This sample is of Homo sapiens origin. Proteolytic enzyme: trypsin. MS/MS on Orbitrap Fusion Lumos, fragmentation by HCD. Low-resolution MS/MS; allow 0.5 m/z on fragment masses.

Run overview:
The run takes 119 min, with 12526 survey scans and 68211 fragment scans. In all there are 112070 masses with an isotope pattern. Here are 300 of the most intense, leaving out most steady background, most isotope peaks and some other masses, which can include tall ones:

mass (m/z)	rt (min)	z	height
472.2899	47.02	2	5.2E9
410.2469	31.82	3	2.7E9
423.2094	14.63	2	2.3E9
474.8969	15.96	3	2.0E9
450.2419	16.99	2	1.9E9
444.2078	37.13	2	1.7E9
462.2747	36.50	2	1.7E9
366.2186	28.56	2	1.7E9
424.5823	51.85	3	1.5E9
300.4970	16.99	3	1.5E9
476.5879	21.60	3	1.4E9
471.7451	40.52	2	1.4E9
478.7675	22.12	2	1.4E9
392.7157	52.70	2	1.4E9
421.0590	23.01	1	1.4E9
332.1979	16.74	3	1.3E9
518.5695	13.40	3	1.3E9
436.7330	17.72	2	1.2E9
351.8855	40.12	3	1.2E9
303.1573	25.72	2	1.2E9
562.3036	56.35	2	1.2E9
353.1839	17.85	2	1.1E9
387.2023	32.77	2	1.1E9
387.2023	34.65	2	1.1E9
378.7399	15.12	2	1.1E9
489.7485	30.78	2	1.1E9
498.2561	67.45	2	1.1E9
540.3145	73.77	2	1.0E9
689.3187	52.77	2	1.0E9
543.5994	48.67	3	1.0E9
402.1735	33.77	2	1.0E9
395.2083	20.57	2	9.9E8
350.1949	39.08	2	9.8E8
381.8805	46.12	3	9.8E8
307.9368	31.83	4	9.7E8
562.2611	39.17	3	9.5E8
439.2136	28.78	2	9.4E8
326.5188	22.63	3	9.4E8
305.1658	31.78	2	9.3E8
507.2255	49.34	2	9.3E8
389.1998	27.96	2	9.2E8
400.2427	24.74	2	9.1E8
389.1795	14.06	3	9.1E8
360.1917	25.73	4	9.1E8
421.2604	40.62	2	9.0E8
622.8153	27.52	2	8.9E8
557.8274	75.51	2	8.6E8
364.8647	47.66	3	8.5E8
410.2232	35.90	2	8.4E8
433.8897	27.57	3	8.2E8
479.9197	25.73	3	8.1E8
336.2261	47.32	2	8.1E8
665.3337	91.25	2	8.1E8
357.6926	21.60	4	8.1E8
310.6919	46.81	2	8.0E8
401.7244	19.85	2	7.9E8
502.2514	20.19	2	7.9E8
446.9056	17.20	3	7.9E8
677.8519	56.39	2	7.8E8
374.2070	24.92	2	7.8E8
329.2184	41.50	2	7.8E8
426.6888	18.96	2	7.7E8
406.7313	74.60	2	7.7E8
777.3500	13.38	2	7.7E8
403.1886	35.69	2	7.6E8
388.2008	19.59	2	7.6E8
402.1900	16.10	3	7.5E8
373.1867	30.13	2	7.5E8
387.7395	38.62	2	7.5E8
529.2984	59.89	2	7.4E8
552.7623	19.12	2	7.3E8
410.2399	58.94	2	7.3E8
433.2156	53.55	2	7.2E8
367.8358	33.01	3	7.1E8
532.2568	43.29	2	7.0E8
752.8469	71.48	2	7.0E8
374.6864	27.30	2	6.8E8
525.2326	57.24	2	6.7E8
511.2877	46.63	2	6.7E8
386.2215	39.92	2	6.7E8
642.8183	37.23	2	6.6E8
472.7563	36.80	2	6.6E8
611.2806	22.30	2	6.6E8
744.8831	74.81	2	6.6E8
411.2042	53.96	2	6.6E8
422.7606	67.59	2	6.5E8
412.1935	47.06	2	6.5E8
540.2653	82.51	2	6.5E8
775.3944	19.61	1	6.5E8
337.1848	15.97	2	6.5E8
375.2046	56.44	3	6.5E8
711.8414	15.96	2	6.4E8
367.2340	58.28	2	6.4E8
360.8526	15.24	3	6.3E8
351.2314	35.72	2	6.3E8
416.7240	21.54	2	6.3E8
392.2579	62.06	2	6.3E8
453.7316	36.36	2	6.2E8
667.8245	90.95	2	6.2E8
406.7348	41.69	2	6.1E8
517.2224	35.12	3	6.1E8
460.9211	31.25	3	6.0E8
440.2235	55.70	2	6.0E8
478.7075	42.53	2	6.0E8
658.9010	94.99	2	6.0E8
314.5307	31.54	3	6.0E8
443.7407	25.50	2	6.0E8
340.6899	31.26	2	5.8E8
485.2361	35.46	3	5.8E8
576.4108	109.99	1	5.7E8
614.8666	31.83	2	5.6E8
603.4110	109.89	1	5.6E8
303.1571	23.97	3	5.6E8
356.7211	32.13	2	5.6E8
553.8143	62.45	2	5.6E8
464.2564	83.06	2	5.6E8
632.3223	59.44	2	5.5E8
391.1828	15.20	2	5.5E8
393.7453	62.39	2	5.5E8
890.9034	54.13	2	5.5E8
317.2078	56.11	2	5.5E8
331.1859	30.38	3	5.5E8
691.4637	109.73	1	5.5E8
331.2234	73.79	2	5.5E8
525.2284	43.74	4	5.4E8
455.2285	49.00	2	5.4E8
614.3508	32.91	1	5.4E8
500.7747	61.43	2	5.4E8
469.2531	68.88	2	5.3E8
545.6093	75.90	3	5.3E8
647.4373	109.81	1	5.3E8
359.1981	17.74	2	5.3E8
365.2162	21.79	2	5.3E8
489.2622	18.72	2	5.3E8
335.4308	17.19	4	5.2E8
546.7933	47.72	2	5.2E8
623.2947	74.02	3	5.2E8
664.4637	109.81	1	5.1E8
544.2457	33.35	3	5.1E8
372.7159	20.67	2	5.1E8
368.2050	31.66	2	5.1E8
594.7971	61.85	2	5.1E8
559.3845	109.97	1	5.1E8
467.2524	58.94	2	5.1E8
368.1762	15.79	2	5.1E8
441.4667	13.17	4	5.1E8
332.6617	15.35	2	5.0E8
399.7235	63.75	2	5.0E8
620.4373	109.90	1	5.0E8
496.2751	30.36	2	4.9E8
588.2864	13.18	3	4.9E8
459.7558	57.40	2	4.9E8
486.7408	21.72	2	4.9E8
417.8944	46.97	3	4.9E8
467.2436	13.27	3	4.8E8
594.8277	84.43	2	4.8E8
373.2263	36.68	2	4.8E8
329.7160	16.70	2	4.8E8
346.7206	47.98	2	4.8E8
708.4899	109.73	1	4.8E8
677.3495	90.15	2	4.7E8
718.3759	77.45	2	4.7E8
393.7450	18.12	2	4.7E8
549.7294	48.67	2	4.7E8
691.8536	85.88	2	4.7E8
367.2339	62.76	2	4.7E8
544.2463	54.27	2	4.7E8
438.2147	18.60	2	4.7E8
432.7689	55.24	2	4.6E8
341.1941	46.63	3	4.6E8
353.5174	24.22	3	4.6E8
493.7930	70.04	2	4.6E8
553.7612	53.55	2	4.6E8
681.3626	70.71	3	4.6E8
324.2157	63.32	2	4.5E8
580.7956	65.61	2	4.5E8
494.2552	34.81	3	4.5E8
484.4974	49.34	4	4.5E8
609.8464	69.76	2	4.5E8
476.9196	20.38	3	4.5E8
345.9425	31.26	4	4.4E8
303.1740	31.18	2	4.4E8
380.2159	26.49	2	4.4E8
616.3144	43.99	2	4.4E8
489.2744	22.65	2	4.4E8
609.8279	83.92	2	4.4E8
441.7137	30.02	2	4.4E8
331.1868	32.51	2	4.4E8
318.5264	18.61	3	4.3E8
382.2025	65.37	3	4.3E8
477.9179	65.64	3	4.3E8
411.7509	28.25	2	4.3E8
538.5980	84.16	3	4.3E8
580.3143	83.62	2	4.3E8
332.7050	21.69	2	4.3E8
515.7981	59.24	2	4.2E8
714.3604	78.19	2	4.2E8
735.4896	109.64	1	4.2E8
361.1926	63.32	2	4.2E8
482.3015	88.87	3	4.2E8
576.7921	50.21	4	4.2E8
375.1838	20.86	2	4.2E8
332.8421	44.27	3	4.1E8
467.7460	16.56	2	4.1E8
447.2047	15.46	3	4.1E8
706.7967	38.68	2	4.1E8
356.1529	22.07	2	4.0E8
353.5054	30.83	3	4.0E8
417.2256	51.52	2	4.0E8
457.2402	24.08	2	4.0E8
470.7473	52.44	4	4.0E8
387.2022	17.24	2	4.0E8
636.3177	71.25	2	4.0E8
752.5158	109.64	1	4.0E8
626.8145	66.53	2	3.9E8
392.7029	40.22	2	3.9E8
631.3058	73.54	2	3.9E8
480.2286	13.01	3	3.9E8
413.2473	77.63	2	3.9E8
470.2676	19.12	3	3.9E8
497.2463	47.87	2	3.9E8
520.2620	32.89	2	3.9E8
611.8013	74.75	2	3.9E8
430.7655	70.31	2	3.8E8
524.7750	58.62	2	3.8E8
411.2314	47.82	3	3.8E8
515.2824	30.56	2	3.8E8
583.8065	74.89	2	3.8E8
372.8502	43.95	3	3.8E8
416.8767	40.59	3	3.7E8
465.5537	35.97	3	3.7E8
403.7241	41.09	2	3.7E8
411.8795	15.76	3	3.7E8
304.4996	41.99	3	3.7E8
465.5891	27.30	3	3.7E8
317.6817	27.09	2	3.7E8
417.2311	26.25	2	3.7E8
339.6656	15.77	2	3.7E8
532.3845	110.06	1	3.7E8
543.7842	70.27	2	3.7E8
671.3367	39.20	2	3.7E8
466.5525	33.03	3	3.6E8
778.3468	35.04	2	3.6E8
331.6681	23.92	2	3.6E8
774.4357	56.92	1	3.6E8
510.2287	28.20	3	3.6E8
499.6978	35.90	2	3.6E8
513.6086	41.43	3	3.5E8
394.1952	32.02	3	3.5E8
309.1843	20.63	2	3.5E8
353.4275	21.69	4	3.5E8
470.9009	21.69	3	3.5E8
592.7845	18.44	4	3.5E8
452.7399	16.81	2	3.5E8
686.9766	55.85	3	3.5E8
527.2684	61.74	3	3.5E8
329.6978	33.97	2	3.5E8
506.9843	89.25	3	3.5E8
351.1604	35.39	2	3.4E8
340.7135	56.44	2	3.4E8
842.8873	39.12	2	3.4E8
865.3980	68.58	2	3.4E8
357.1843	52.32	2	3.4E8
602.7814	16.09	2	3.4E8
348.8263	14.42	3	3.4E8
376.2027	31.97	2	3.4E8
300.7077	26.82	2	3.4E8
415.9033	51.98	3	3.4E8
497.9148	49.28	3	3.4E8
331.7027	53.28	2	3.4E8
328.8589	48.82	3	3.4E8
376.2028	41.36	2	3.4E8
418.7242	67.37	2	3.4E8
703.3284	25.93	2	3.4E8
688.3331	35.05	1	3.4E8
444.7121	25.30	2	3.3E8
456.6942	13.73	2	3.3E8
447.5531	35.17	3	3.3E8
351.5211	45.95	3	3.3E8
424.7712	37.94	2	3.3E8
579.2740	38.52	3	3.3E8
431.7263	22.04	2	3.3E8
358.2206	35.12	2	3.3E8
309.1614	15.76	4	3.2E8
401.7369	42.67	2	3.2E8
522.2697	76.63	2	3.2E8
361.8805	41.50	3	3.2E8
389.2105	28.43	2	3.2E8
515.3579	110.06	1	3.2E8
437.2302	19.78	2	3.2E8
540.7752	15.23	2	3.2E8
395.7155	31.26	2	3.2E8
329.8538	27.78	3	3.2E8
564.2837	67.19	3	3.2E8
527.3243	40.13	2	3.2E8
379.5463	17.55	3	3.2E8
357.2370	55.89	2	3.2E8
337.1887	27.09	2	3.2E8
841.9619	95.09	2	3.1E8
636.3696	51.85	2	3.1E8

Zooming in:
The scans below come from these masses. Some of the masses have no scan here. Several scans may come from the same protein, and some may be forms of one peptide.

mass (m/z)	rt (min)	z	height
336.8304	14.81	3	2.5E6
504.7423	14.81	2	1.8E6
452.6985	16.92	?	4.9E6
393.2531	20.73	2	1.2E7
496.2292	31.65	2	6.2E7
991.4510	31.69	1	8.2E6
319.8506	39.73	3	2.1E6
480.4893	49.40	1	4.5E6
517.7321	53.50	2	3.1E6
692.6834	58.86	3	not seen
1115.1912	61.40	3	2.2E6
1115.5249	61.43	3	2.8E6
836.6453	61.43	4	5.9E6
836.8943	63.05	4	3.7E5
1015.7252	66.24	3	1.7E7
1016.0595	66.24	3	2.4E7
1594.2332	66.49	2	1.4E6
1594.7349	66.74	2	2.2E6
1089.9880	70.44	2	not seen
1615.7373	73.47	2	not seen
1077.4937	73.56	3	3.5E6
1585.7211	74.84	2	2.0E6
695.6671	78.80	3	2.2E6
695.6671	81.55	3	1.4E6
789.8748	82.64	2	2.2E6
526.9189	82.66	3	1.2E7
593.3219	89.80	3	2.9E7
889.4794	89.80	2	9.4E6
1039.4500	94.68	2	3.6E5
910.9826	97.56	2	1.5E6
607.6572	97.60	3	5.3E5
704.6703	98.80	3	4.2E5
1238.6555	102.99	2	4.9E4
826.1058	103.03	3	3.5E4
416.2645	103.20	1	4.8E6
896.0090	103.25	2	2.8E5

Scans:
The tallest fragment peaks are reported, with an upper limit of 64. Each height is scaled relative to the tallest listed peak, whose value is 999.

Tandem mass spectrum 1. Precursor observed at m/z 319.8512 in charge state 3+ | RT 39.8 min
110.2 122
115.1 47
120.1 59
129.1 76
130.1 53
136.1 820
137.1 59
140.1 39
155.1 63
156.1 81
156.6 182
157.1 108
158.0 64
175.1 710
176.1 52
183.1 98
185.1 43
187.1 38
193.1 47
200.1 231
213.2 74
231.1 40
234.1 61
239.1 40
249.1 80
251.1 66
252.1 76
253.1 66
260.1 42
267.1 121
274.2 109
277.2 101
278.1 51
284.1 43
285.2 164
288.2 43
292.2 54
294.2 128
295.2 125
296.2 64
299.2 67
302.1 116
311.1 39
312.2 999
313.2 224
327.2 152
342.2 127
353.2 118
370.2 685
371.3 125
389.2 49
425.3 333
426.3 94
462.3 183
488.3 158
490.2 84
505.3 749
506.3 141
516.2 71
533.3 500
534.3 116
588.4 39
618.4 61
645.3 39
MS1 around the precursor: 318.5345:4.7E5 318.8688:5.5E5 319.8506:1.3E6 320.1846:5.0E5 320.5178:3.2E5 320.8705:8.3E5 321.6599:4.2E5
Sequence: [Carbamyl]-RLGYIHR - 90%
Peaks accounted for:
175.1 y1
312.2 y2
156.6 y2++
425.3 y3
588.4 y4
645.3 y5
200.1 b1
370.2 b3
533.3 b4
267.1 b4++
294.2 y2-H2O
353.2 b3-NH3
285.2 a2
342.2 a3
157.1 y1-H2O or b2++
110.2 H immonium
136.1 Y immonium
371.3 b3 M+1
426.3 y3 M+1
534.3 b4 M+1

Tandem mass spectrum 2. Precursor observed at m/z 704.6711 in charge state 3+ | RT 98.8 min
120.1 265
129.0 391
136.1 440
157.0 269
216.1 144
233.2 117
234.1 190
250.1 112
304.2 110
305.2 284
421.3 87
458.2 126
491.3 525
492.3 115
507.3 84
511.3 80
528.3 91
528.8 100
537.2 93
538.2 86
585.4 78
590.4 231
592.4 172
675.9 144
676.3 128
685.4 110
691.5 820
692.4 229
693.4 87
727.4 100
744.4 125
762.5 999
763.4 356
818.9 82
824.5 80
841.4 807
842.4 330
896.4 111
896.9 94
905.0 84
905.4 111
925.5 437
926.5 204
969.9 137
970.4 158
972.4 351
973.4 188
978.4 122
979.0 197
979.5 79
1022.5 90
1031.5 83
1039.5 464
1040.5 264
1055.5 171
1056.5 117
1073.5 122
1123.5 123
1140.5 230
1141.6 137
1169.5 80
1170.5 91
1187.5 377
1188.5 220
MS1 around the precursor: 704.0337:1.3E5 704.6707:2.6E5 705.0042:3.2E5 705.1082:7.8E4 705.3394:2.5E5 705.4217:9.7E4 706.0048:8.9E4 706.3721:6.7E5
Sequence: [Carbamyl]-LFTAHNNMTNYATVWASK - 70%
Peaks accounted for:
234.1 y2
305.2 y3
491.3 y4
590.4 y5
691.5 y6
762.5 y7
925.5 y8
1039.5 y9
1140.5 y10
818.9 y14++
978.4 y17++
157.0 b1
304.2 b2
727.4 b6
841.4 b7
421.3 b7++
972.4 b8
1073.5 b9
537.2 b9++
1187.5 b10
675.9 b11++
216.1 y2-H2O
1022.5 y9-NH3
511.3 y9-H2O++
1123.5 y10-NH3
458.2 b4-H2O
1055.5 b9-H2O
528.3 b9-H2O++
1169.5 b10-H2O
1170.5 b10-NH3
129.0 a1 or y1-H2O
120.1 F immonium
136.1 Y immonium
492.3 y4 M+1
692.4 y6 M+1
763.4 y7 M+1
842.4 b7 M+1
926.5 y8 M+1
973.4 b8 M+1
1040.5 y9 M+1
1056.5 b9-H2O M+1
1141.6 y10 M+1
1188.5 b10 M+1

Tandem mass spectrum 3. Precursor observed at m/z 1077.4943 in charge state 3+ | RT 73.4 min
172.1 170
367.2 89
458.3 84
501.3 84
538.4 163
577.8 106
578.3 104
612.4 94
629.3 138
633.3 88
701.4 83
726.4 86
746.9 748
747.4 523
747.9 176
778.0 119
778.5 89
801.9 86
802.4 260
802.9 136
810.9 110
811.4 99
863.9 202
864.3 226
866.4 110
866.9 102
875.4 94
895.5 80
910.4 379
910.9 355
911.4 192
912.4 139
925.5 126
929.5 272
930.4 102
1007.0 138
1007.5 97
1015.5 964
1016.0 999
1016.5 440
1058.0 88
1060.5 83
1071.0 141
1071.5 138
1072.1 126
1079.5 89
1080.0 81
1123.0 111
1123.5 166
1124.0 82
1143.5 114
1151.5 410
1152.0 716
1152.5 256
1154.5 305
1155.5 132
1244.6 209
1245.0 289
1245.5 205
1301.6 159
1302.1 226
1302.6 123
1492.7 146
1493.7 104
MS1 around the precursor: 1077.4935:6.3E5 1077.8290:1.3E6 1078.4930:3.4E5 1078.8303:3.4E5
Sequence: [Carbamyl]-QTNNQNWGSQPIAQQPLQGGDHSGNYGYK - 85%
Peaks accounted for:
367.2 y3
701.4 y6
925.5 y8
1154.5 y11
1492.7 y14
746.9 y14++
810.9 y15++
910.4 y17++
1016.0 y19++
1080.0 y20++
1123.5 y21++
1152.0 y22++
1245.0 y23++
1302.1 y24++
172.1 b1
501.3 b4
629.3 b5
929.5 b7
726.4 b6-NH3
577.8 y11++ or y16-H2O+++
930.4 b7 M+1
1155.5 y11 M+1
1493.7 y14 M+1

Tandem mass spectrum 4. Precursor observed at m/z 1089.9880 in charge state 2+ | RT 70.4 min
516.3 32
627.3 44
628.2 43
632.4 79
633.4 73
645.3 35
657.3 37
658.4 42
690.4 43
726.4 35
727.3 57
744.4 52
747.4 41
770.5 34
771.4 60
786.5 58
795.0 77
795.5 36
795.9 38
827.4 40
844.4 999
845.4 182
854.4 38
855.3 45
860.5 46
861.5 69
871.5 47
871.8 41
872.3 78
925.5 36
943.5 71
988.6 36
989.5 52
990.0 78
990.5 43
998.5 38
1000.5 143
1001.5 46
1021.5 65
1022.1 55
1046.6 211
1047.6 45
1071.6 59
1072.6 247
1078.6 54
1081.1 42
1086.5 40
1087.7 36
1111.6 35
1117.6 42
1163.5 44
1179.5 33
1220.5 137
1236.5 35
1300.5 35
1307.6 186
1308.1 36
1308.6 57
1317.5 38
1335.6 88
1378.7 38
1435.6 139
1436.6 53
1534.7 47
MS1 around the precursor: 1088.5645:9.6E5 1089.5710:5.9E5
Sequence: AENNSEVGASGYGVPGPTW[Oxidation]DR - 70%
Peaks accounted for:
690.4 y5
747.4 y6
844.4 y7
943.5 y8
1000.5 y9
1163.5 y10
1220.5 y11
1307.6 y12
1378.7 y13
1435.6 y14
1534.7 y15
990.0 y19++
516.3 b5
744.4 b7
872.3 b9
1179.5 b12
1236.5 b13
1335.6 b14
827.4 y7-NH3
925.5 y8-H2O
627.3 b6-H2O
726.4 b7-H2O
727.3 b7-NH3
854.4 b9-H2O
855.3 b9-NH3
998.5 b11-H2O
1317.5 b14-H2O
845.4 y7 M+1
1001.5 y9 M+1
1436.6 y14 M+1

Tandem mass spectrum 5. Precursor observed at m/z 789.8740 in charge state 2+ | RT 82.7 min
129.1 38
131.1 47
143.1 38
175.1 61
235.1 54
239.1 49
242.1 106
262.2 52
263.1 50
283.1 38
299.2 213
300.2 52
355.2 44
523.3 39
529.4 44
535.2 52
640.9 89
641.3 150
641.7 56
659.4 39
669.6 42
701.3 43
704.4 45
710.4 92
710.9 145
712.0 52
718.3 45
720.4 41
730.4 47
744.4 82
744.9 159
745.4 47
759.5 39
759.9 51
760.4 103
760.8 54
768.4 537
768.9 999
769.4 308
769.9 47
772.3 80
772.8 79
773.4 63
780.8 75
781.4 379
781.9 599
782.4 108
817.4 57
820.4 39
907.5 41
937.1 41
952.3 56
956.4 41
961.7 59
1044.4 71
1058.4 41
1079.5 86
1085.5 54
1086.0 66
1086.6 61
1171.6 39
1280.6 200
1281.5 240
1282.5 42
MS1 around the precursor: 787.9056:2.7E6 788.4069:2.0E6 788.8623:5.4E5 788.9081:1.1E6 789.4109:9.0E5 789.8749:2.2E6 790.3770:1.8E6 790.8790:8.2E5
Sequence: [Carbamyl]-VRPGFC[Carbamidomethyl]FHLC[Carbamidomethyl]SR - 85%
Peaks accounted for:
175.1 y1
262.2 y2
535.2 y4
1280.6 y10
641.3 y10++
143.1 b1
299.2 b2
760.4 b6
907.5 b7
1044.4 b8

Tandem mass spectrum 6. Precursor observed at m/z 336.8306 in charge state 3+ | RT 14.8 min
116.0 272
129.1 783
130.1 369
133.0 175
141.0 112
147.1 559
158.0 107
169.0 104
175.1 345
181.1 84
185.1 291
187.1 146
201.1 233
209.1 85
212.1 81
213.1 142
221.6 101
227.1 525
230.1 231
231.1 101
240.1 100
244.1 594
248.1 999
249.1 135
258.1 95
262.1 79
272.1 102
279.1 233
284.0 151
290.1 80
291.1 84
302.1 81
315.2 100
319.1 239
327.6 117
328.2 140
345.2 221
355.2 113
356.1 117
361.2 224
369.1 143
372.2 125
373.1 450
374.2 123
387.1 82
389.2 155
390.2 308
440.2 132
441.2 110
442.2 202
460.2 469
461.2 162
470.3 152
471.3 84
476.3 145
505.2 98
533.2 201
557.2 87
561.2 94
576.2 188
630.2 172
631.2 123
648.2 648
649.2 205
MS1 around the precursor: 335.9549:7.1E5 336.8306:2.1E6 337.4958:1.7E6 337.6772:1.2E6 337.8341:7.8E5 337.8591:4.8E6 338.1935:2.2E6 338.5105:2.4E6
Sequence: SREC[Carbamidomethyl]DITK - 99%
Peaks accounted for:
147.1 y1
248.1 y2
361.2 y3
476.3 y4
244.1 b2
373.1 b3
187.1 b3++
533.2 b4
648.2 b5
129.1 y1-H2O
227.1 b2-NH3
355.2 b3-H2O
356.1 b3-NH3
345.2 a3
374.2 b3 M+1
649.2 b5 M+1

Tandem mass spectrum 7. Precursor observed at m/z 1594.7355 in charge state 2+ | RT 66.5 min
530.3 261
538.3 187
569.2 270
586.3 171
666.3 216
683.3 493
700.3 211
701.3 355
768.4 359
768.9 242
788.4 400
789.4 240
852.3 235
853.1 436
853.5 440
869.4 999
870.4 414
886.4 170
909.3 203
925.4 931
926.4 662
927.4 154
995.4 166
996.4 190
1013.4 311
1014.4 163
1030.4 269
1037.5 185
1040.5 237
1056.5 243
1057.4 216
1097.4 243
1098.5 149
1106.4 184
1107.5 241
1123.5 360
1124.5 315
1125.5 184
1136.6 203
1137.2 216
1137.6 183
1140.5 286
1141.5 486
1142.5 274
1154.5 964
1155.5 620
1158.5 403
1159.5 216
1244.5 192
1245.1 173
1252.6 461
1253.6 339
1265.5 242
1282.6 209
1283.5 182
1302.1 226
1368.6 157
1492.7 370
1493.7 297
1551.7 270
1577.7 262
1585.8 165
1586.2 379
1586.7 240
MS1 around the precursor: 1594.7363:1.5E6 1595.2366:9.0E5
Sequence: QTNNQNWGSQPIAQQPLQGGDHSGNYGYK at M+1 - 90%
Peaks accounted for:
530.3 y4
701.3 y6
788.4 y7
925.4 y8
1040.5 y9
1097.4 y10
1154.5 y11
1282.6 y12
1492.7 y14
586.3 b5
700.3 b6
886.4 b7
1030.4 b9
1158.5 b10
1368.6 b12
1265.5 y12-NH3
569.2 b5-NH3
869.4 b7-NH3
1013.4 b9-NH3
1140.5 b10-H2O
1141.5 b10-NH3
683.3 y6-H2O or b6-NH3
1244.5 y23++ or b23++
789.4 y7 M+1
870.4 b7-NH3 M+1
926.4 y8 M+1
1014.4 b9-NH3 M+1
1098.5 y10 M+1
1142.5 b10-NH3 M+1
1155.5 y11 M+1
1159.5 b10 M+1
1283.5 y12 M+1
1493.7 y14 M+1

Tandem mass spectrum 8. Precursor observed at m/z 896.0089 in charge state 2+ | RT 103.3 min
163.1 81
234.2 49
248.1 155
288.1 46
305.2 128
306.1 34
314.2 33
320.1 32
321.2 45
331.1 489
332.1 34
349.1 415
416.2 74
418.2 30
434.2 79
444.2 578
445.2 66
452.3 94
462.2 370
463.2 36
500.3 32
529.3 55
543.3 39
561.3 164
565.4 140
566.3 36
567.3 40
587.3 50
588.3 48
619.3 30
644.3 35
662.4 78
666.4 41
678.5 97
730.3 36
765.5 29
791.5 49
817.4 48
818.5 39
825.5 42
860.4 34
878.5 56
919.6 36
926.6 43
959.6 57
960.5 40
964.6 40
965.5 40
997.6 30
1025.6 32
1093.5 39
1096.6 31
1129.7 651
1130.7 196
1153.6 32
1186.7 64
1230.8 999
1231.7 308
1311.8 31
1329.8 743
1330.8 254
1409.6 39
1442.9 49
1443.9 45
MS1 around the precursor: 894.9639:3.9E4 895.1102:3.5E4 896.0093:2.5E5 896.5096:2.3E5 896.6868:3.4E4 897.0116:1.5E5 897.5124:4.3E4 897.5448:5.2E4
Sequence: [Carbamyl]-GM[Oxidation]TLVTPLQLLLFASK - 90%
Peaks accounted for:
234.2 y2
305.2 y3
452.3 y4
565.4 y5
678.5 y6
791.5 y7
919.6 y8
1129.7 y10
1230.8 y11
1329.8 y12
1442.9 y13
248.1 b2
349.1 b3
462.2 b4
561.3 b5
662.4 b6
288.1 y3-NH3
331.1 b3-H2O
444.2 b4-H2O
543.3 b5-H2O
644.3 b6-H2O
1096.6 b10-NH3
321.2 a3
463.2 b4 M+1
566.3 y5 M+1
1130.7 y10 M+1
1231.7 y11 M+1
1330.8 y12 M+1
1443.9 y13 M+1

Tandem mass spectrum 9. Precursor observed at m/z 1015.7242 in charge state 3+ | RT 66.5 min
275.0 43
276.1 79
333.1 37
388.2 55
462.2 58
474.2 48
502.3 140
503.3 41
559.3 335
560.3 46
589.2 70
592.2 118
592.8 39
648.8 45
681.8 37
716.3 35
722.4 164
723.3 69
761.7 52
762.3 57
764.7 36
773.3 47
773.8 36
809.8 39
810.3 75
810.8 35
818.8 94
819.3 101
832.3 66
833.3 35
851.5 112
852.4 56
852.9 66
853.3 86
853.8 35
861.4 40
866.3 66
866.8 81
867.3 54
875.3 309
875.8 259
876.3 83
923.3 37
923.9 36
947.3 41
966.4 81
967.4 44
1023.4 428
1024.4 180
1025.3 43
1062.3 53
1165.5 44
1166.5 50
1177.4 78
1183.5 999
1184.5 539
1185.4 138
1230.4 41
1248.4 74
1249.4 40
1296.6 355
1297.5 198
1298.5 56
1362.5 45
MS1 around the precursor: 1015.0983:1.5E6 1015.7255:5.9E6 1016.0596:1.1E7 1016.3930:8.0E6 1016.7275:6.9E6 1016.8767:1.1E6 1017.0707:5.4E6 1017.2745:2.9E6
Sequence: DKDDDGGEDDDANC[Carbamidomethyl]NLIC[Carbamidomethyl]GDEYGPETR - 99%
Peaks accounted for:
276.1 y2
502.3 y4
559.3 y5
722.4 y6
851.5 y7
966.4 y8
1023.4 y9
1183.5 y10
592.2 y10++
1296.6 y11
648.8 y11++
474.2 b4
589.2 b5
832.3 b8
947.3 b9
1062.3 b10
1177.4 b11
1248.4 b12
1362.5 b13
681.8 b13++
761.7 b14++
818.8 b15++
875.3 b16++
388.2 y3-NH3
1165.5 y10-H2O
1166.5 y10-NH3
1230.4 b12-H2O
809.8 b15-H2O++
866.3 b16-H2O++
503.3 y4 M+1
560.3 y5 M+1
723.3 y6 M+1
852.4 y7 M+1
967.4 y8 M+1
1024.4 y9 M+1
1184.5 y10 M+1
1249.4 b12 M+1
1297.5 y11 M+1

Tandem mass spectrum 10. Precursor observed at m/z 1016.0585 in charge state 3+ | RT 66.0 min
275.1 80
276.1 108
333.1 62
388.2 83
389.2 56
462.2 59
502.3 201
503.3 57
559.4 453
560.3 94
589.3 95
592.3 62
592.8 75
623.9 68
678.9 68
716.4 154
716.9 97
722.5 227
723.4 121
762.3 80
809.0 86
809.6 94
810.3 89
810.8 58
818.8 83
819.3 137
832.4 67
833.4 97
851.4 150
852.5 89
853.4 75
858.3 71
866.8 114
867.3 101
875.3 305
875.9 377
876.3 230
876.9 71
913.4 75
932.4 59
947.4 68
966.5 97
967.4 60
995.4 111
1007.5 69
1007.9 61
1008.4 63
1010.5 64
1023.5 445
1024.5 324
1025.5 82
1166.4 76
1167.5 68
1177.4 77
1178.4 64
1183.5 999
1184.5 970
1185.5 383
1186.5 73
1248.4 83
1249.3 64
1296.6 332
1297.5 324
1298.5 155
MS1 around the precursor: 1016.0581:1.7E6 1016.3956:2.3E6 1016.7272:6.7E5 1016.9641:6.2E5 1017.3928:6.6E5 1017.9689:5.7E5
Sequence: DKDDDGGEDDDANC[Carbamidomethyl]NLIC[Carbamidomethyl]GDEYGPETR at M+1 - 70%; alternatively DKDDDGGEDDDAN[Deamidated]C[Carbamidomethyl]NLIC[Carbamidomethyl]GDEYGPETR - 10%; alternatively DKDDDGGEDDDANC[Carbamidomethyl]N[Deamidated]LIC[Carbamidomethyl]GDEYGPETR - 5%
Peaks accounted for (best match):
276.1 y2
502.3 y4
559.4 y5
722.5 y6
851.4 y7
966.5 y8
1023.5 y9
1183.5 y10
592.3 y10++
1296.6 y11
832.4 b8
947.4 b9
1177.4 b11
1248.4 b12
818.8 b15++
875.3 b16++
388.2 y3-NH3
1166.4 y10-NH3
589.3 b5 or b11++
833.4 y14-H2O++ or y7-H2O
503.3 y4 M+1
560.3 y5 M+1
723.4 y6 M+1
852.5 y7 M+1
967.4 y8 M+1
1024.5 y9 M+1
1167.5 y10-NH3 M+1
1178.4 b11 M+1
1249.3 b12 M+1
1297.5 y11 M+1

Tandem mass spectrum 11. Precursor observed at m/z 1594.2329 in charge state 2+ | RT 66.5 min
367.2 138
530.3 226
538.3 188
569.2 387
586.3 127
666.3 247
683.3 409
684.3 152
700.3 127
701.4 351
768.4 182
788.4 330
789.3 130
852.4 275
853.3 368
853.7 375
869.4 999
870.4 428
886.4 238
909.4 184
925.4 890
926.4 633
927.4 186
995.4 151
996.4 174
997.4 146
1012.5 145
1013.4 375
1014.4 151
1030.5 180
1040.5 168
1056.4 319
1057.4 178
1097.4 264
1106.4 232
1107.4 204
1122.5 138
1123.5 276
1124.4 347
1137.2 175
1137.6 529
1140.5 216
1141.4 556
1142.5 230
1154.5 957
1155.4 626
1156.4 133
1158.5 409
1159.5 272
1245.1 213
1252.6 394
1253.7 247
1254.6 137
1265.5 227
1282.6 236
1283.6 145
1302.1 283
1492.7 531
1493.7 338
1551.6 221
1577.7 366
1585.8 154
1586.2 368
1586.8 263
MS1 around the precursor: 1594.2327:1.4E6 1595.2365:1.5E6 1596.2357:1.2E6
Relative to scan 3, the neutral mass is about 43.01 Da lighter. Shared peaks include scan 3's y3, y6, y8, y11, y14 and y23++. Moved by the same mass: scan 3's b5 to 586.3, b7 to 886.4.
Sequence: QTNNQNWGSQPIAQQPLQGGDHSGNYGYK - 99%
Peaks accounted for:
367.2 y3
530.3 y4
701.4 y6
788.4 y7
925.4 y8
1040.5 y9
1097.4 y10
1154.5 y11
1282.6 y12
1492.7 y14
1245.1 y23++
586.3 b5
700.3 b6
886.4 b7
1030.5 b9
1158.5 b10
1265.5 y12-NH3
569.2 b5-NH3
869.4 b7-NH3
1012.5 b9-H2O
1013.4 b9-NH3
1140.5 b10-H2O
1141.4 b10-NH3
683.3 y6-H2O or b6-NH3
789.3 y7 M+1
870.4 b7-NH3 M+1
926.4 y8 M+1
1014.4 b9-NH3 M+1
1142.5 b10-NH3 M+1
1155.4 y11 M+1
1159.5 b10 M+1
1283.6 y12 M+1
1493.7 y14 M+1

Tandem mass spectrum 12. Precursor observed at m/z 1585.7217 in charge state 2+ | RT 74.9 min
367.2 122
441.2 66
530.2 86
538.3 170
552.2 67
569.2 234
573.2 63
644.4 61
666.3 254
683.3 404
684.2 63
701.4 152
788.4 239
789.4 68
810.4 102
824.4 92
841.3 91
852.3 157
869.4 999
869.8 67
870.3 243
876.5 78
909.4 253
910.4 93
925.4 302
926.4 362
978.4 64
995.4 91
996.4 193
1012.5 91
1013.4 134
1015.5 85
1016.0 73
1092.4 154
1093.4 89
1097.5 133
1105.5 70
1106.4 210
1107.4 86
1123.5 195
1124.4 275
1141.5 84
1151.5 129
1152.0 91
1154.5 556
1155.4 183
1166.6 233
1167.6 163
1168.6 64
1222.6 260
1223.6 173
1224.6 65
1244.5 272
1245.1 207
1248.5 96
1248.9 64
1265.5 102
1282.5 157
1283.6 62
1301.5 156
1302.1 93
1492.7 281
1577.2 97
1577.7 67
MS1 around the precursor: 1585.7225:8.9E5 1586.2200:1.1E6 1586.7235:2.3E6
Relative to scan 11, this peptide measures about 17.02 Da lighter. Shared peaks include scan 11's y4, y6, y7, y8, y10, y11, y12 and y14. Moved by the same mass: scan 11's b5 to 569.2, b6 to 683.3, b7 to 869.4, b9 to 1013.4, b10 to 1141.5.
Sequence: [Gln->pyro-Glu]-QTNNQNWGSQPIAQQPLQGGDHSGNYGYK - 99%
Peaks accounted for:
367.2 y3
530.2 y4
644.4 y5
701.4 y6
788.4 y7
925.4 y8
1097.5 y10
1154.5 y11
1282.5 y12
1492.7 y14
1015.5 y19++
1151.5 y22++
1244.5 y23++
1301.5 y24++
441.2 b4
569.2 b5
683.3 b6
869.4 b7
926.4 b8
1013.4 b9
1141.5 b10
1265.5 y12-NH3
552.2 b5-NH3
666.3 b6-NH3
852.3 b7-NH3
909.4 b8-NH3
995.4 b9-H2O
996.4 b9-NH3
1123.5 b10-H2O
1124.4 b10-NH3
841.3 a7
684.2 b6 M+1
789.4 y7 M+1
910.4 b8-NH3 M+1
1155.4 y11 M+1
1283.6 y12 M+1

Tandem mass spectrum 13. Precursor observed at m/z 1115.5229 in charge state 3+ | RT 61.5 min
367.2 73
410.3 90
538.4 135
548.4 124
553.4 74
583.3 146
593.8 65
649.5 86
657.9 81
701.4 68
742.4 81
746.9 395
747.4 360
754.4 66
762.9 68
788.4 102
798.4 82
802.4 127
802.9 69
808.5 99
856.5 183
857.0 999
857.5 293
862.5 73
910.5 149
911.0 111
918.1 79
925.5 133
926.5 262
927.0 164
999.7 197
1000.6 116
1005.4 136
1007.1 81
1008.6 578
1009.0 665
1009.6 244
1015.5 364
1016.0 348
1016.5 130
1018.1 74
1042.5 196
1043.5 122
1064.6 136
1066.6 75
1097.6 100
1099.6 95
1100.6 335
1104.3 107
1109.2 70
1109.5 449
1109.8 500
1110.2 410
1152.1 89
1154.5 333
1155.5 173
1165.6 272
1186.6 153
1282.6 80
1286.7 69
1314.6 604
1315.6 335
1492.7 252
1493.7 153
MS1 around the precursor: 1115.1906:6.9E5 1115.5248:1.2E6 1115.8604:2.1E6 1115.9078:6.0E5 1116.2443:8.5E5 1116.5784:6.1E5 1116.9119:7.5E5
Sequence: RQTNNQNWGSQPIAQQPLQGGDHSGNYGYK at M+1 - 70%; alternatively RQTNNQNWGSQPIAQQ[Deamidated]PLQGGDHSGNYGYK - 10%
Peaks accounted for (best match):
367.2 y3
701.4 y6
788.4 y7
925.5 y8
1097.6 y10
1154.5 y11
1282.6 y12
1492.7 y14
746.9 y14++
910.5 y17++
1015.5 y19++
742.4 b6
856.5 b7
1042.5 b8
1099.6 b9
1186.6 b10
593.8 b10++
1314.6 b11
657.9 b11++
762.9 b13++
798.4 b14++
862.5 b15++
926.5 b16++
1066.6 b29+++
1286.7 a11
1109.5 precursor-H2O+++
1043.5 b8 M+1
1155.5 y11 M+1
1315.6 b11 M+1
1493.7 y14 M+1

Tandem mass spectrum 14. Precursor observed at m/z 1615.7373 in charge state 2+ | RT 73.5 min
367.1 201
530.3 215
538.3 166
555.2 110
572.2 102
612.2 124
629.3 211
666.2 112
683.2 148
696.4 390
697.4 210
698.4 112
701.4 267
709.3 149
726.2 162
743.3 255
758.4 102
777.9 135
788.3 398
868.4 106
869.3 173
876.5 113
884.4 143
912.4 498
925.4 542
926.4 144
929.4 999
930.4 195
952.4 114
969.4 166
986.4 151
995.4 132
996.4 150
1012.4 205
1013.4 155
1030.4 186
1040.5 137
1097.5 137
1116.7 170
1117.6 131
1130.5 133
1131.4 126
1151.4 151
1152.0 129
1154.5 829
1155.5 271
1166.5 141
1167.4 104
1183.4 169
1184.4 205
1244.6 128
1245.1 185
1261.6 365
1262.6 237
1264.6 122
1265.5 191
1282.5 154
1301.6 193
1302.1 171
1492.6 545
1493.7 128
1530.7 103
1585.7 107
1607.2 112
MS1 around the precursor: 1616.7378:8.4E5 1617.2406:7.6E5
The same neutral mass as scan 3, in a different charge state and at about the same time. Shared peaks include scan 3's b5, b7, y3, y6, y8, y11, y14 and y23++.
Sequence: [Carbamyl]-QTNNQNWGSQPIAQQPLQGGDHSGNYGYK - 85%
Peaks accounted for:
367.1 y3
530.3 y4
701.4 y6
788.3 y7
925.4 y8
1040.5 y9
1097.5 y10
1154.5 y11
1282.5 y12
1492.6 y14
1244.6 y23++
1301.6 y24++
629.3 b5
743.3 b6
929.4 b7
986.4 b8
1264.6 y12-H2O
1265.5 y12-NH3
612.2 b5-NH3
726.2 b6-NH3
912.4 b7-NH3
969.4 b8-NH3
1183.4 b10-H2O
1184.4 b10-NH3
926.4 y8 M+1
930.4 b7 M+1
1155.5 y11 M+1
1493.7 y14 M+1

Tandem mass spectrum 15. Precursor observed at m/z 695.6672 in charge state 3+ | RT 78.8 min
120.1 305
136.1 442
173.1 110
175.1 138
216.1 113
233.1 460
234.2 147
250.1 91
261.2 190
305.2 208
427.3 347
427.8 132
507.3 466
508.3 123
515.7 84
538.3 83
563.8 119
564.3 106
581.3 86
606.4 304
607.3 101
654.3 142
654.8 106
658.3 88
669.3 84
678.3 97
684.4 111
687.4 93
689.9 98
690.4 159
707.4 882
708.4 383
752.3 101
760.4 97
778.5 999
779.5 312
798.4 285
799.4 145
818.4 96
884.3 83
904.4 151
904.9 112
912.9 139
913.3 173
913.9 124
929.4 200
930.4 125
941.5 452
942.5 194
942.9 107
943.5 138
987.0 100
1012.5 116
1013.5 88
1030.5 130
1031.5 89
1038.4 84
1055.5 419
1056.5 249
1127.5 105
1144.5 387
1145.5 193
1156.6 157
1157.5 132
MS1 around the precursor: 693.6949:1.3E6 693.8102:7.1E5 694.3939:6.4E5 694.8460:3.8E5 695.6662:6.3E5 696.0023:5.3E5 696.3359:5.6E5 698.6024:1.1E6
Sequence: LFTAHNNMTNYATVW[Oxidation]ASK - 75%
Peaks accounted for:
234.2 y2
305.2 y3
507.3 y4
606.4 y5
707.4 y6
778.5 y7
941.5 y8
1055.5 y9
1156.6 y10
912.9 y16++
261.2 b2
684.4 b6
798.4 b7
929.4 b8
1030.5 b9
515.7 b9++
1144.5 b10
654.3 b11++
216.1 y2-H2O
760.4 y7-H2O
1012.5 b9-H2O
563.8 b10-H2O++
233.1 a2
120.1 F immonium
136.1 Y immonium
508.3 y4 M+1
607.3 y5 M+1
708.4 y6 M+1
779.5 y7 M+1
799.4 b7 M+1
930.4 b8 M+1
942.5 y8 M+1
1013.5 b9-H2O M+1
1031.5 b9 M+1
1056.5 y9 M+1
1145.5 b10 M+1
1157.5 y10 M+1

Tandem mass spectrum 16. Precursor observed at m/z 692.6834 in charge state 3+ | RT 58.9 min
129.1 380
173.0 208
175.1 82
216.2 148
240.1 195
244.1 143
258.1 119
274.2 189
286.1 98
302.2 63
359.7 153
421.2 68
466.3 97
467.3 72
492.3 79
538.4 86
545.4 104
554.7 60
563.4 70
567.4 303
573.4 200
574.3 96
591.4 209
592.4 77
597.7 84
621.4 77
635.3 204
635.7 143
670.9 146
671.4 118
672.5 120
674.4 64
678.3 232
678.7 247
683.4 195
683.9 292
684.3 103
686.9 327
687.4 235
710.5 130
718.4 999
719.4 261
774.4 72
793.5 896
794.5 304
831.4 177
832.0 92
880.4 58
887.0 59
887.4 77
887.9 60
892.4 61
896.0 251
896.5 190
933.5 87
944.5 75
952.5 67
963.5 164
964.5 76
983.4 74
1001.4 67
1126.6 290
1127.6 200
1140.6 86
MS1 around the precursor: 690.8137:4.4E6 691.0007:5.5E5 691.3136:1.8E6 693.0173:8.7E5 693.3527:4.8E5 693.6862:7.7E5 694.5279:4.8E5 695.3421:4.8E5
Sequence: [Carbamyl]-EIENQKTDAASKPFAEVR - 90%
Peaks accounted for:
175.1 y1
274.2 y2
621.4 y5
718.4 y6
933.5 y8
538.4 y10++
710.5 y13++
774.4 y14++
831.4 y15++
554.7 y15+++
896.0 y16++
952.5 y17++
635.7 y17+++
173.0 b1
286.1 b2
1001.4 b8
887.0 y16-H2O++
983.4 b8-H2O
563.4 b10-H2O++
670.9 b12-H2O++
258.1 a2
686.9 precursor-H2O+++
719.4 y6 M+1

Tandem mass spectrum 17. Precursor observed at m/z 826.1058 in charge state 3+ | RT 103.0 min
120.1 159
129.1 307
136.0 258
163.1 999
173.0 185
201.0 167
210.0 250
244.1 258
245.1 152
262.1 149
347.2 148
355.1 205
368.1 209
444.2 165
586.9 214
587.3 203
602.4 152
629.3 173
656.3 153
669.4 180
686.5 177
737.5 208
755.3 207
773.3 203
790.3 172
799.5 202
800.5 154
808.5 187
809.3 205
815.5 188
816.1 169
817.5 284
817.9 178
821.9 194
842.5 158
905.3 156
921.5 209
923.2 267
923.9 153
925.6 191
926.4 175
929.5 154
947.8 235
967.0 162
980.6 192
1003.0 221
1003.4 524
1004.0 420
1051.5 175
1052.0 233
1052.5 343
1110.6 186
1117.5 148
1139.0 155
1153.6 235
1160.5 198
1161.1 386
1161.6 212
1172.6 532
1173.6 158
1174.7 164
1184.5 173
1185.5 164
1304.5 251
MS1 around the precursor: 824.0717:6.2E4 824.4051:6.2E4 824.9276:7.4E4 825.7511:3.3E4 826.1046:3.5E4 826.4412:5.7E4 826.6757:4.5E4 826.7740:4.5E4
Sequence: [Carbamyl]-LSMSQLNEKETPFELIEALLK - 75%
Peaks accounted for:
444.2 y4
686.5 y6
799.5 y7
1172.6 y10
586.9 y10++
1051.5 y18++
1117.5 y19++
1161.1 y20++
244.1 b2
817.5 b7
602.4 b10++
1304.5 b11
1052.5 b18++
669.4 y6-NH3
347.2 a3
129.1 a1 or y1-H2O
120.1 F immonium
1173.6 y10 M+1

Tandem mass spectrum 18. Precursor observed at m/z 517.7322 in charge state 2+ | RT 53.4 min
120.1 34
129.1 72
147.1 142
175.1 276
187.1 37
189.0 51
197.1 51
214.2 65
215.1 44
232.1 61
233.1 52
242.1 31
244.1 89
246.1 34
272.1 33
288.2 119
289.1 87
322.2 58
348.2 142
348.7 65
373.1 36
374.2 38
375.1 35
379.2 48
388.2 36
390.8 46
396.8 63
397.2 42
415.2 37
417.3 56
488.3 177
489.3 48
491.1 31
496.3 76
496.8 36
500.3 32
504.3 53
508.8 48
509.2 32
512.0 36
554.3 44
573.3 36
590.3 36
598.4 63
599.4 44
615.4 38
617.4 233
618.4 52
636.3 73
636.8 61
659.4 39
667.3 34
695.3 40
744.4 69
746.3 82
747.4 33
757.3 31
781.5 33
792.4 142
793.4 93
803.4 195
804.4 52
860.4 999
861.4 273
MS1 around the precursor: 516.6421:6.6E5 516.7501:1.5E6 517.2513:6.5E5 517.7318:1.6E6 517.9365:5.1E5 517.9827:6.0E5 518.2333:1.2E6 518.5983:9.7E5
Sequence: [Carbamyl]-MGGEEAEIR - 80%
Peaks accounted for:
288.2 y2
417.3 y3
488.3 y4
617.4 y5
746.3 y6
803.4 y7
860.4 y8
232.1 b2
289.1 b3
214.2 b2-H2O
147.1 a1
590.3 a6
175.1 b1 or y1
489.3 y4 M+1
804.4 y7 M+1
861.4 y8 M+1

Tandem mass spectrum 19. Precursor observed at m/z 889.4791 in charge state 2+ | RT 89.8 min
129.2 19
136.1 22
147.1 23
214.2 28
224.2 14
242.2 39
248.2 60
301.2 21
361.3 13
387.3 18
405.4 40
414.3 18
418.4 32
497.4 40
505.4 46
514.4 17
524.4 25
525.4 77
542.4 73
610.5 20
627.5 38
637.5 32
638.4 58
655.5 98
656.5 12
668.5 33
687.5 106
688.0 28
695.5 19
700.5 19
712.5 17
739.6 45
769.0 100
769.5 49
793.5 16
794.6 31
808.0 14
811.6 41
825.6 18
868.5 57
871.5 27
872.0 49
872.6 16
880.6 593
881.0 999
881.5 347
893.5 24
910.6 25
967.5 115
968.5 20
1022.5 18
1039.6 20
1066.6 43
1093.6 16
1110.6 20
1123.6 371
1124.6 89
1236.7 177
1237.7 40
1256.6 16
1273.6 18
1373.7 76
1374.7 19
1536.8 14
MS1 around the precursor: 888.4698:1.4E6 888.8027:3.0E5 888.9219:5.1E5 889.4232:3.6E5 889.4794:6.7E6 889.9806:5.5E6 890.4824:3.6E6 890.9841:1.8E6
Sequence: QLYHLGVVEAYSGLTK - 99%
Peaks accounted for:
147.1 y1
248.2 y2
361.3 y3
418.4 y4
505.4 y5
668.5 y6
739.6 y7
868.5 y8
967.5 y9
1066.6 y10
1123.6 y11
1236.7 y12
1373.7 y13
687.5 y13++
769.0 y14++
242.2 b2
405.4 b3
542.4 b4
655.5 b5
811.6 b7
910.6 b8
1039.6 b9
1110.6 b10
524.4 b4-H2O
525.4 b4-NH3
638.4 b5-NH3
794.6 b7-NH3
893.5 b8-NH3
214.2 a2
627.5 a5
880.6 precursor-H2O++
136.1 Y immonium
656.5 b5 M+1
968.5 y9 M+1
1124.6 y11 M+1
1237.7 y12 M+1
1374.7 y13 M+1

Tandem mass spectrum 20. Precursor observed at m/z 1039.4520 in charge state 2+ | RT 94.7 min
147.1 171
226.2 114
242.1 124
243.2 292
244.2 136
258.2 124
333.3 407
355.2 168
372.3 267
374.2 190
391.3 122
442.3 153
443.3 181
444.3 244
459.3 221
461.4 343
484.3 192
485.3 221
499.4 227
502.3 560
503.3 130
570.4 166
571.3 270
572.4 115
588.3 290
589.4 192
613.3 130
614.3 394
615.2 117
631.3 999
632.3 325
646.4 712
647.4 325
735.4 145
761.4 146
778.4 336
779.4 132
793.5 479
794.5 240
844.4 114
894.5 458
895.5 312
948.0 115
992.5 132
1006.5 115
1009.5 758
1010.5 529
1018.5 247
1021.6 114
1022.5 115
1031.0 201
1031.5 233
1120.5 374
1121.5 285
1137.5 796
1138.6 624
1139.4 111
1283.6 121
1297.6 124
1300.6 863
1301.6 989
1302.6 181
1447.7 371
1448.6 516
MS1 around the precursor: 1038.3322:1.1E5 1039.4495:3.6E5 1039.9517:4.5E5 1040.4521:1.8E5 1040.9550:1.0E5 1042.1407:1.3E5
Sequence: [Carbamyl]-SENQEFYQDTFGQQWK - 75%
Peaks accounted for:
147.1 y1
333.3 y2
461.4 y3
589.4 y4
646.4 y5
793.5 y6
894.5 y7
1009.5 y8
1137.5 y9
1300.6 y10
1447.7 y11
374.2 b3
502.3 b4
631.3 b5
778.4 b6
443.3 y3-H2O
444.3 y3-NH3
571.3 y4-H2O
992.5 y8-NH3
1283.6 y10-NH3
242.1 b2-H2O
484.3 b4-H2O
485.3 b4-NH3
613.3 b5-H2O
614.3 b5-NH3
761.4 b6-NH3
503.3 b4 M+1
572.4 y4-H2O M+1
615.2 b5-NH3 M+1
632.3 b5 M+1
647.4 y5 M+1
779.4 b6 M+1
794.5 y6 M+1
895.5 y7 M+1
1010.5 y8 M+1
1138.6 y9 M+1

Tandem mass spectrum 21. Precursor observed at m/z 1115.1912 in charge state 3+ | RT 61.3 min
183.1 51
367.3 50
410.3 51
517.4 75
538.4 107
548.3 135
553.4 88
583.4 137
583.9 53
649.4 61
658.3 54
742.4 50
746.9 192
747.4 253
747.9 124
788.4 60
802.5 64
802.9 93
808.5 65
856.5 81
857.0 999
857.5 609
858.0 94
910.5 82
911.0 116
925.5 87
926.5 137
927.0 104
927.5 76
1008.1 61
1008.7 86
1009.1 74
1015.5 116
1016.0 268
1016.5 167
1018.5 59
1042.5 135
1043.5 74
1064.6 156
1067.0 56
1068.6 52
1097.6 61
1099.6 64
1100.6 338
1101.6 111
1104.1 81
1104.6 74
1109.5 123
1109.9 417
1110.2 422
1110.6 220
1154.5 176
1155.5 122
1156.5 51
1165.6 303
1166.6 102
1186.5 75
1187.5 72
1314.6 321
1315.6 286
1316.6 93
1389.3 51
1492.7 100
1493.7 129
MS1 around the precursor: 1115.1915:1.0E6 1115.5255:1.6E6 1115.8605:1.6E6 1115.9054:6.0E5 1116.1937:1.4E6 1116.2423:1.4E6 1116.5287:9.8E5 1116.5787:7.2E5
Against scan 11, the neutral mass is about 156.10 Da heavier. Shared peaks include scan 11's y3, y7, y8, y10, y11 and y14. Moved by the same mass: scan 11's b5 to 742.4 (b6 here), b6 to 856.5 (b7 here), b7 to 1042.5 (b8 here), b9 to 1186.5 (b10 here), b10 to 1314.6 (b11 here).
Sequence: RQTNNQNWGSQPIAQQPLQGGDHSGNYGYK - 90%
Peaks accounted for:
367.3 y3
788.4 y7
925.5 y8
1097.6 y10
1154.5 y11
1492.7 y14
746.9 y14++
583.9 y16+++
910.5 y17++
1015.5 y19++
742.4 b6
856.5 b7
1042.5 b8
1099.6 b9
1186.5 b10
1314.6 b11
926.5 b16++
1109.5 precursor-H2O+++
1043.5 b8 M+1
1155.5 y11 M+1
1315.6 b11 M+1

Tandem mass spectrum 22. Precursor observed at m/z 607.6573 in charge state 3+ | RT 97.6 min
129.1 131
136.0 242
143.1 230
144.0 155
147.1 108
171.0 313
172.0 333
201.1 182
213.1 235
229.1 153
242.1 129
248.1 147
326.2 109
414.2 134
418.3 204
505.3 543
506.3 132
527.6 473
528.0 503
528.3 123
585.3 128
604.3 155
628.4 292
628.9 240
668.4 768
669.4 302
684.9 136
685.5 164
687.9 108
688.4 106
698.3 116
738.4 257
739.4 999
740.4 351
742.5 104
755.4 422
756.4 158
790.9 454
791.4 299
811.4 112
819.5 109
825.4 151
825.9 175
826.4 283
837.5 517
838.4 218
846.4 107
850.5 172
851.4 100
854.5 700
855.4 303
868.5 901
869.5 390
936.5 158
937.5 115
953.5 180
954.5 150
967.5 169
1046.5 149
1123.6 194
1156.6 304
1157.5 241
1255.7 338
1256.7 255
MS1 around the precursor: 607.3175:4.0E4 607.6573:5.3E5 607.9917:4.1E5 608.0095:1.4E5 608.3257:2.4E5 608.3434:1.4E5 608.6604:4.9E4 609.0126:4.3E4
Against scan 19, this peptide measures about 43.01 Da heavier. The peaks in common include that scan's y2, y4, y5, y6, y7, y8, y9 and y11. Shifted by that mass: that scan's b4 to 585.3, b5 to 698.3, b7 to 854.5, b8 to 953.5.
Sequence: [Carbamyl]-QLYHLGVVEAYSGLTK - 90%
Peaks accounted for:
147.1 y1
248.1 y2
418.3 y4
505.3 y5
668.4 y6
739.4 y7
868.5 y8
967.5 y9
1123.6 y11
825.9 y15++
172.0 b1
585.3 b4
698.3 b5
755.4 b6
854.5 b7
953.5 b8
129.1 y1-H2O
850.5 y8-H2O
738.4 b6-NH3
936.5 b8-NH3
826.4 a7
136.0 Y immonium
506.3 y5 M+1
669.4 y6 M+1
740.4 y7 M+1
756.4 b6 M+1
851.4 y8-H2O M+1
855.4 b7 M+1
869.5 y8 M+1
937.5 b8-NH3 M+1

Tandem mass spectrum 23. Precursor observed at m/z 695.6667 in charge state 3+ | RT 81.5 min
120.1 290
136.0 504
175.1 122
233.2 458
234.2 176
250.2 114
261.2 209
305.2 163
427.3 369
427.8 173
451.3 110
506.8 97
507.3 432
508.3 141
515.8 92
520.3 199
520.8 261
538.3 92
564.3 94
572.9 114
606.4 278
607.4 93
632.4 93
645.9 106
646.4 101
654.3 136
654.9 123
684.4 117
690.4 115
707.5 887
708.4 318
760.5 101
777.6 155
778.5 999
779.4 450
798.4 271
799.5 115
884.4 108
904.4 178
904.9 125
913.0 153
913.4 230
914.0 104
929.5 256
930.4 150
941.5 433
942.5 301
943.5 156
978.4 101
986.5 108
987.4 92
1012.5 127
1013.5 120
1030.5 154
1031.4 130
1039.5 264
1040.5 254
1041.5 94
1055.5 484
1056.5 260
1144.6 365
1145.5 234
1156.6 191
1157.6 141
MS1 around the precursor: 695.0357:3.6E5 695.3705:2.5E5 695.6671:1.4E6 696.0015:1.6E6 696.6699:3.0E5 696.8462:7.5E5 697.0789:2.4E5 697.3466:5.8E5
Sequence: LFTAHNNMTNYATVW[Oxidation]ASK - 75%
Peaks accounted for:
234.2 y2
305.2 y3
507.3 y4
606.4 y5
707.5 y6
778.5 y7
941.5 y8
1055.5 y9
1156.6 y10
913.0 y16++
986.5 y17++
261.2 b2
684.4 b6
798.4 b7
929.5 b8
1030.5 b9
515.8 b9++
1144.6 b10
572.9 b10++
654.3 b11++
760.5 y7-H2O
1012.5 b9-H2O
506.8 b9-H2O++
233.2 a2
120.1 F immonium
136.0 Y immonium
508.3 y4 M+1
607.4 y5 M+1
708.4 y6 M+1
779.4 y7 M+1
799.5 b7 M+1
930.4 b8 M+1
942.5 y8 M+1
1056.5 y9 M+1
1145.5 b10 M+1
1157.6 y10 M+1

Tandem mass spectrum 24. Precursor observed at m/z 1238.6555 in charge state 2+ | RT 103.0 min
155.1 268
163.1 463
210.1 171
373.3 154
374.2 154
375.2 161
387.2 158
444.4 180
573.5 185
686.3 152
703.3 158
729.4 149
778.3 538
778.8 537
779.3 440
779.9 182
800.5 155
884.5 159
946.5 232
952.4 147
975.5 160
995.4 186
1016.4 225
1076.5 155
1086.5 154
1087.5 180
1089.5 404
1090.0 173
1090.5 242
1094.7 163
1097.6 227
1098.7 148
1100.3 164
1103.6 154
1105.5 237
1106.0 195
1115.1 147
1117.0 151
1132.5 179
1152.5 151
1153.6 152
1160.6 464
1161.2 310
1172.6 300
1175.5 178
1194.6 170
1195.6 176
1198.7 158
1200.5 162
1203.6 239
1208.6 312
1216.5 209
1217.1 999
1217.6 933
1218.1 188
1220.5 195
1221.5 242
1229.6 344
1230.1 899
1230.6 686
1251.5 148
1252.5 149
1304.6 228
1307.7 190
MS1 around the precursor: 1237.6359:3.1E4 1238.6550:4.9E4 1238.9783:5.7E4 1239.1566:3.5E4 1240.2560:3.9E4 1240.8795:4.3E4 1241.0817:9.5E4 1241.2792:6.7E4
Sequence: [Carbamyl]-LSMSQLNEKETPFELIEALLK - 75%
Peaks accounted for:
373.3 y3
444.4 y4
573.5 y5
1172.6 y10
1160.6 y20++
375.2 b3
703.3 b6
946.5 b8
1203.6 b10
1304.6 b11
800.5 b7-NH3
686.3 b6-NH3 or y6
1230.1 precursor-H2O++
1230.6 precursor-NH3++

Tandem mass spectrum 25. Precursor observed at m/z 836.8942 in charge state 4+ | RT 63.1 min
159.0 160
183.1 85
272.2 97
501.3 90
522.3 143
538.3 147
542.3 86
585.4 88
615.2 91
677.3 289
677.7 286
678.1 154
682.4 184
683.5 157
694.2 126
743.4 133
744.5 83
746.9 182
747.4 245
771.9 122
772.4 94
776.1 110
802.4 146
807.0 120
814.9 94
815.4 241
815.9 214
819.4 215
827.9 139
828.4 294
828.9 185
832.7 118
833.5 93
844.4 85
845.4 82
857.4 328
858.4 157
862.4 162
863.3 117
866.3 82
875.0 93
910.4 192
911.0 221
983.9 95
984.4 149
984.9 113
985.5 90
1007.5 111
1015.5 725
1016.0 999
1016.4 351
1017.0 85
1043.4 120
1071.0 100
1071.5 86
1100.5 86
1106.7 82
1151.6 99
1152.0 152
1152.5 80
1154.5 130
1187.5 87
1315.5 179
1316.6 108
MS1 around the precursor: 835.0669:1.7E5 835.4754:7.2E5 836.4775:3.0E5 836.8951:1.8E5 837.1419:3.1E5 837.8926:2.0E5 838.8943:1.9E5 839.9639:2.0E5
Against scan 21, the neutral mass is about 1.00 Da heavier. Shared peaks include that scan's y11, y14++, y17++ and y19++.
Sequence: RQTN[Deamidated]NQNWGSQPIAQQPLQGGDHSGNYGYK - 60%; alternatively RQ[Deamidated]TNNQNWGSQPIAQQPLQGGDHSGNYGYK - 15%; alternatively RQTNN[Deamidated]QNWGSQPIAQQPLQGGDHSGNYGYK - 10%
Localization is not certain.
Peaks accounted for (best match):
1154.5 y11
746.9 y14++
875.0 y16++
910.4 y17++
1016.0 y19++
1152.0 y22++
501.3 b4
615.2 b5
743.4 b6
857.4 b7
1043.4 b8
522.3 b8++
1100.5 b9
1187.5 b10
1315.5 b11
832.7 precursor-H2O++++
159.0 W immonium
744.5 b6 M+1
858.4 b7 M+1
1316.6 b11 M+1

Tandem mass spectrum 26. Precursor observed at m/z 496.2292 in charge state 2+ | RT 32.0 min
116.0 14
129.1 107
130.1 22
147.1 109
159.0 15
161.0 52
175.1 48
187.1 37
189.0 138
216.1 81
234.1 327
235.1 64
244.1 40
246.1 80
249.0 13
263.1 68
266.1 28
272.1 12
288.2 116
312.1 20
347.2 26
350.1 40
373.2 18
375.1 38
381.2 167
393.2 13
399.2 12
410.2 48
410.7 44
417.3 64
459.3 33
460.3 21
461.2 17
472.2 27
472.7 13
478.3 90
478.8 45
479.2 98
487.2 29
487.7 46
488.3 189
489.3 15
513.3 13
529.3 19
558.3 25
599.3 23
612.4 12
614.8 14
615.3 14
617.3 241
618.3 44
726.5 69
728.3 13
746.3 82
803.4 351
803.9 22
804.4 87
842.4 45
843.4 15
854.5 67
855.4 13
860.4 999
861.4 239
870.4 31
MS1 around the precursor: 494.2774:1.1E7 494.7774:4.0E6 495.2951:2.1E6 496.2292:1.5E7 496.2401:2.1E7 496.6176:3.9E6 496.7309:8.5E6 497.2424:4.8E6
Sequence: MGGEEAEIR - 99%
Peaks accounted for:
175.1 y1
288.2 y2
417.3 y3
488.3 y4
617.3 y5
746.3 y6
803.4 y7
860.4 y8
189.0 b2
246.1 b3
375.1 b4
599.3 y5-H2O
842.4 y8-H2O
161.0 a2
347.2 a4
489.3 y4 M+1
618.3 y5 M+1
861.4 y8 M+1

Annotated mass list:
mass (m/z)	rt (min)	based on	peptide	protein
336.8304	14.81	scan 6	SREC[Carbamidomethyl]DITK	PPIG
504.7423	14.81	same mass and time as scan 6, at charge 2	SREC[Carbamidomethyl]DITK	PPIG
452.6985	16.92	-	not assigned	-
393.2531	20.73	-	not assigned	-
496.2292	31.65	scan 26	MGGEEAEIR	DHX9
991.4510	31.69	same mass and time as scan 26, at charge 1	MGGEEAEIR	DHX9
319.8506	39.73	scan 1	[Carbamyl]-RLGYIHR	DHX9
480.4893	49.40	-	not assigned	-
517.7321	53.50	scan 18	[Carbamyl]-MGGEEAEIR (uncertain)	DHX9, if the peptide is right
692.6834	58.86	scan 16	[Carbamyl]-EIENQKTDAASKPFAEVR	PPIG
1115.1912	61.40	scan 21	RQTNNQNWGSQPIAQQPLQGGDHSGNYGYK	SYNCRIP
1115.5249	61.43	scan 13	RQTNNQNWGSQPIAQQPLQGGDHSGNYGYK at M+1 (uncertain)	SYNCRIP, if the peptide is right
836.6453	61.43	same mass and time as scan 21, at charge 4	RQTNNQNWGSQPIAQQPLQGGDHSGNYGYK	SYNCRIP
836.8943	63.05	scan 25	RQTN[Deamidated]NQNWGSQPIAQQPLQGGDHSGNYGYK (site uncertain)	SYNCRIP
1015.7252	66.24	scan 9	DKDDDGGEDDDANC[Carbamidomethyl]NLIC[Carbamidomethyl]GDEYGPETR	DHX9
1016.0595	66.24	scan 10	DKDDDGGEDDDANC[Carbamidomethyl]NLIC[Carbamidomethyl]GDEYGPETR at M+1 (modification uncertain)	DHX9
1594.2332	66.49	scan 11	QTNNQNWGSQPIAQQPLQGGDHSGNYGYK	SYNCRIP
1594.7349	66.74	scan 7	QTNNQNWGSQPIAQQPLQGGDHSGNYGYK at M+1	SYNCRIP
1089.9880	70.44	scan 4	AENNSEVGASGYGVPGPTW[Oxidation]DR (uncertain)	DHX9, if the peptide is right
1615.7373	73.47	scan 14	[Carbamyl]-QTNNQNWGSQPIAQQPLQGGDHSGNYGYK	SYNCRIP
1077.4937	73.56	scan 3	[Carbamyl]-QTNNQNWGSQPIAQQPLQGGDHSGNYGYK	SYNCRIP
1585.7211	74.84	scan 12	[Gln->pyro-Glu]-QTNNQNWGSQPIAQQPLQGGDHSGNYGYK	SYNCRIP
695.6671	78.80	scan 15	LFTAHNNMTNYATVW[Oxidation]ASK (uncertain)	DHX9, if the peptide is right
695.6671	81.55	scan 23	LFTAHNNMTNYATVW[Oxidation]ASK (uncertain)	DHX9, if the peptide is right
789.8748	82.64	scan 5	[Carbamyl]-VRPGFC[Carbamidomethyl]FHLC[Carbamidomethyl]SR	DHX9
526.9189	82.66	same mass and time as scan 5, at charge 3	[Carbamyl]-VRPGFC[Carbamidomethyl]FHLC[Carbamidomethyl]SR	DHX9
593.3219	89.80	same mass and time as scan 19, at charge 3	QLYHLGVVEAYSGLTK	DHX9
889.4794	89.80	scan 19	QLYHLGVVEAYSGLTK	DHX9
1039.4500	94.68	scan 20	[Carbamyl]-SENQEFYQDTFGQQWK (uncertain)	SYNCRIP, if the peptide is right
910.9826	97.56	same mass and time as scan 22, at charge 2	[Carbamyl]-QLYHLGVVEAYSGLTK	DHX9
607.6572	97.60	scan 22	[Carbamyl]-QLYHLGVVEAYSGLTK	DHX9
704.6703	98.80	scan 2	[Carbamyl]-LFTAHNNMTNYATVWASK (uncertain)	DHX9, if the peptide is right
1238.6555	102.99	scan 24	[Carbamyl]-LSMSQLNEKETPFELIEALLK (uncertain)	DHX9, if the peptide is right
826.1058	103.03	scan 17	[Carbamyl]-LSMSQLNEKETPFELIEALLK (uncertain)	DHX9, if the peptide is right
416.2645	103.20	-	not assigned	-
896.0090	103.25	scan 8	[Carbamyl]-GM[Oxidation]TLVTPLQLLLFASK	DHX9

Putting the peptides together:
- Scans 1, 5, 8, 9, 10, 19, 22 and 26: 6 peptides of ATP-dependent RNA helicase A (DHX9, Q08211). These scans cover residues 249-264, 595-621, 768-779, 899-905, 930-938 and 1058-1073 of its 1270 residues. Scans 2, 4, 15, 17, 18, 23 and 24 may belong here too.
- Scans 3, 7, 11, 12, 14, 21 and 25: 2 peptides of Heterogeneous nuclear ribonucleoprotein Q (SYNCRIP, O60506). These scans cover residues 578-607 of its 623 residues. Scans 13 and 20 may belong here too.
- Scans 6 and 16: 2 peptides of Peptidyl-prolyl cis-trans isomerase G (PPIG, Q13427). These scans cover residues 153-170 and 546-553 of its 754 residues.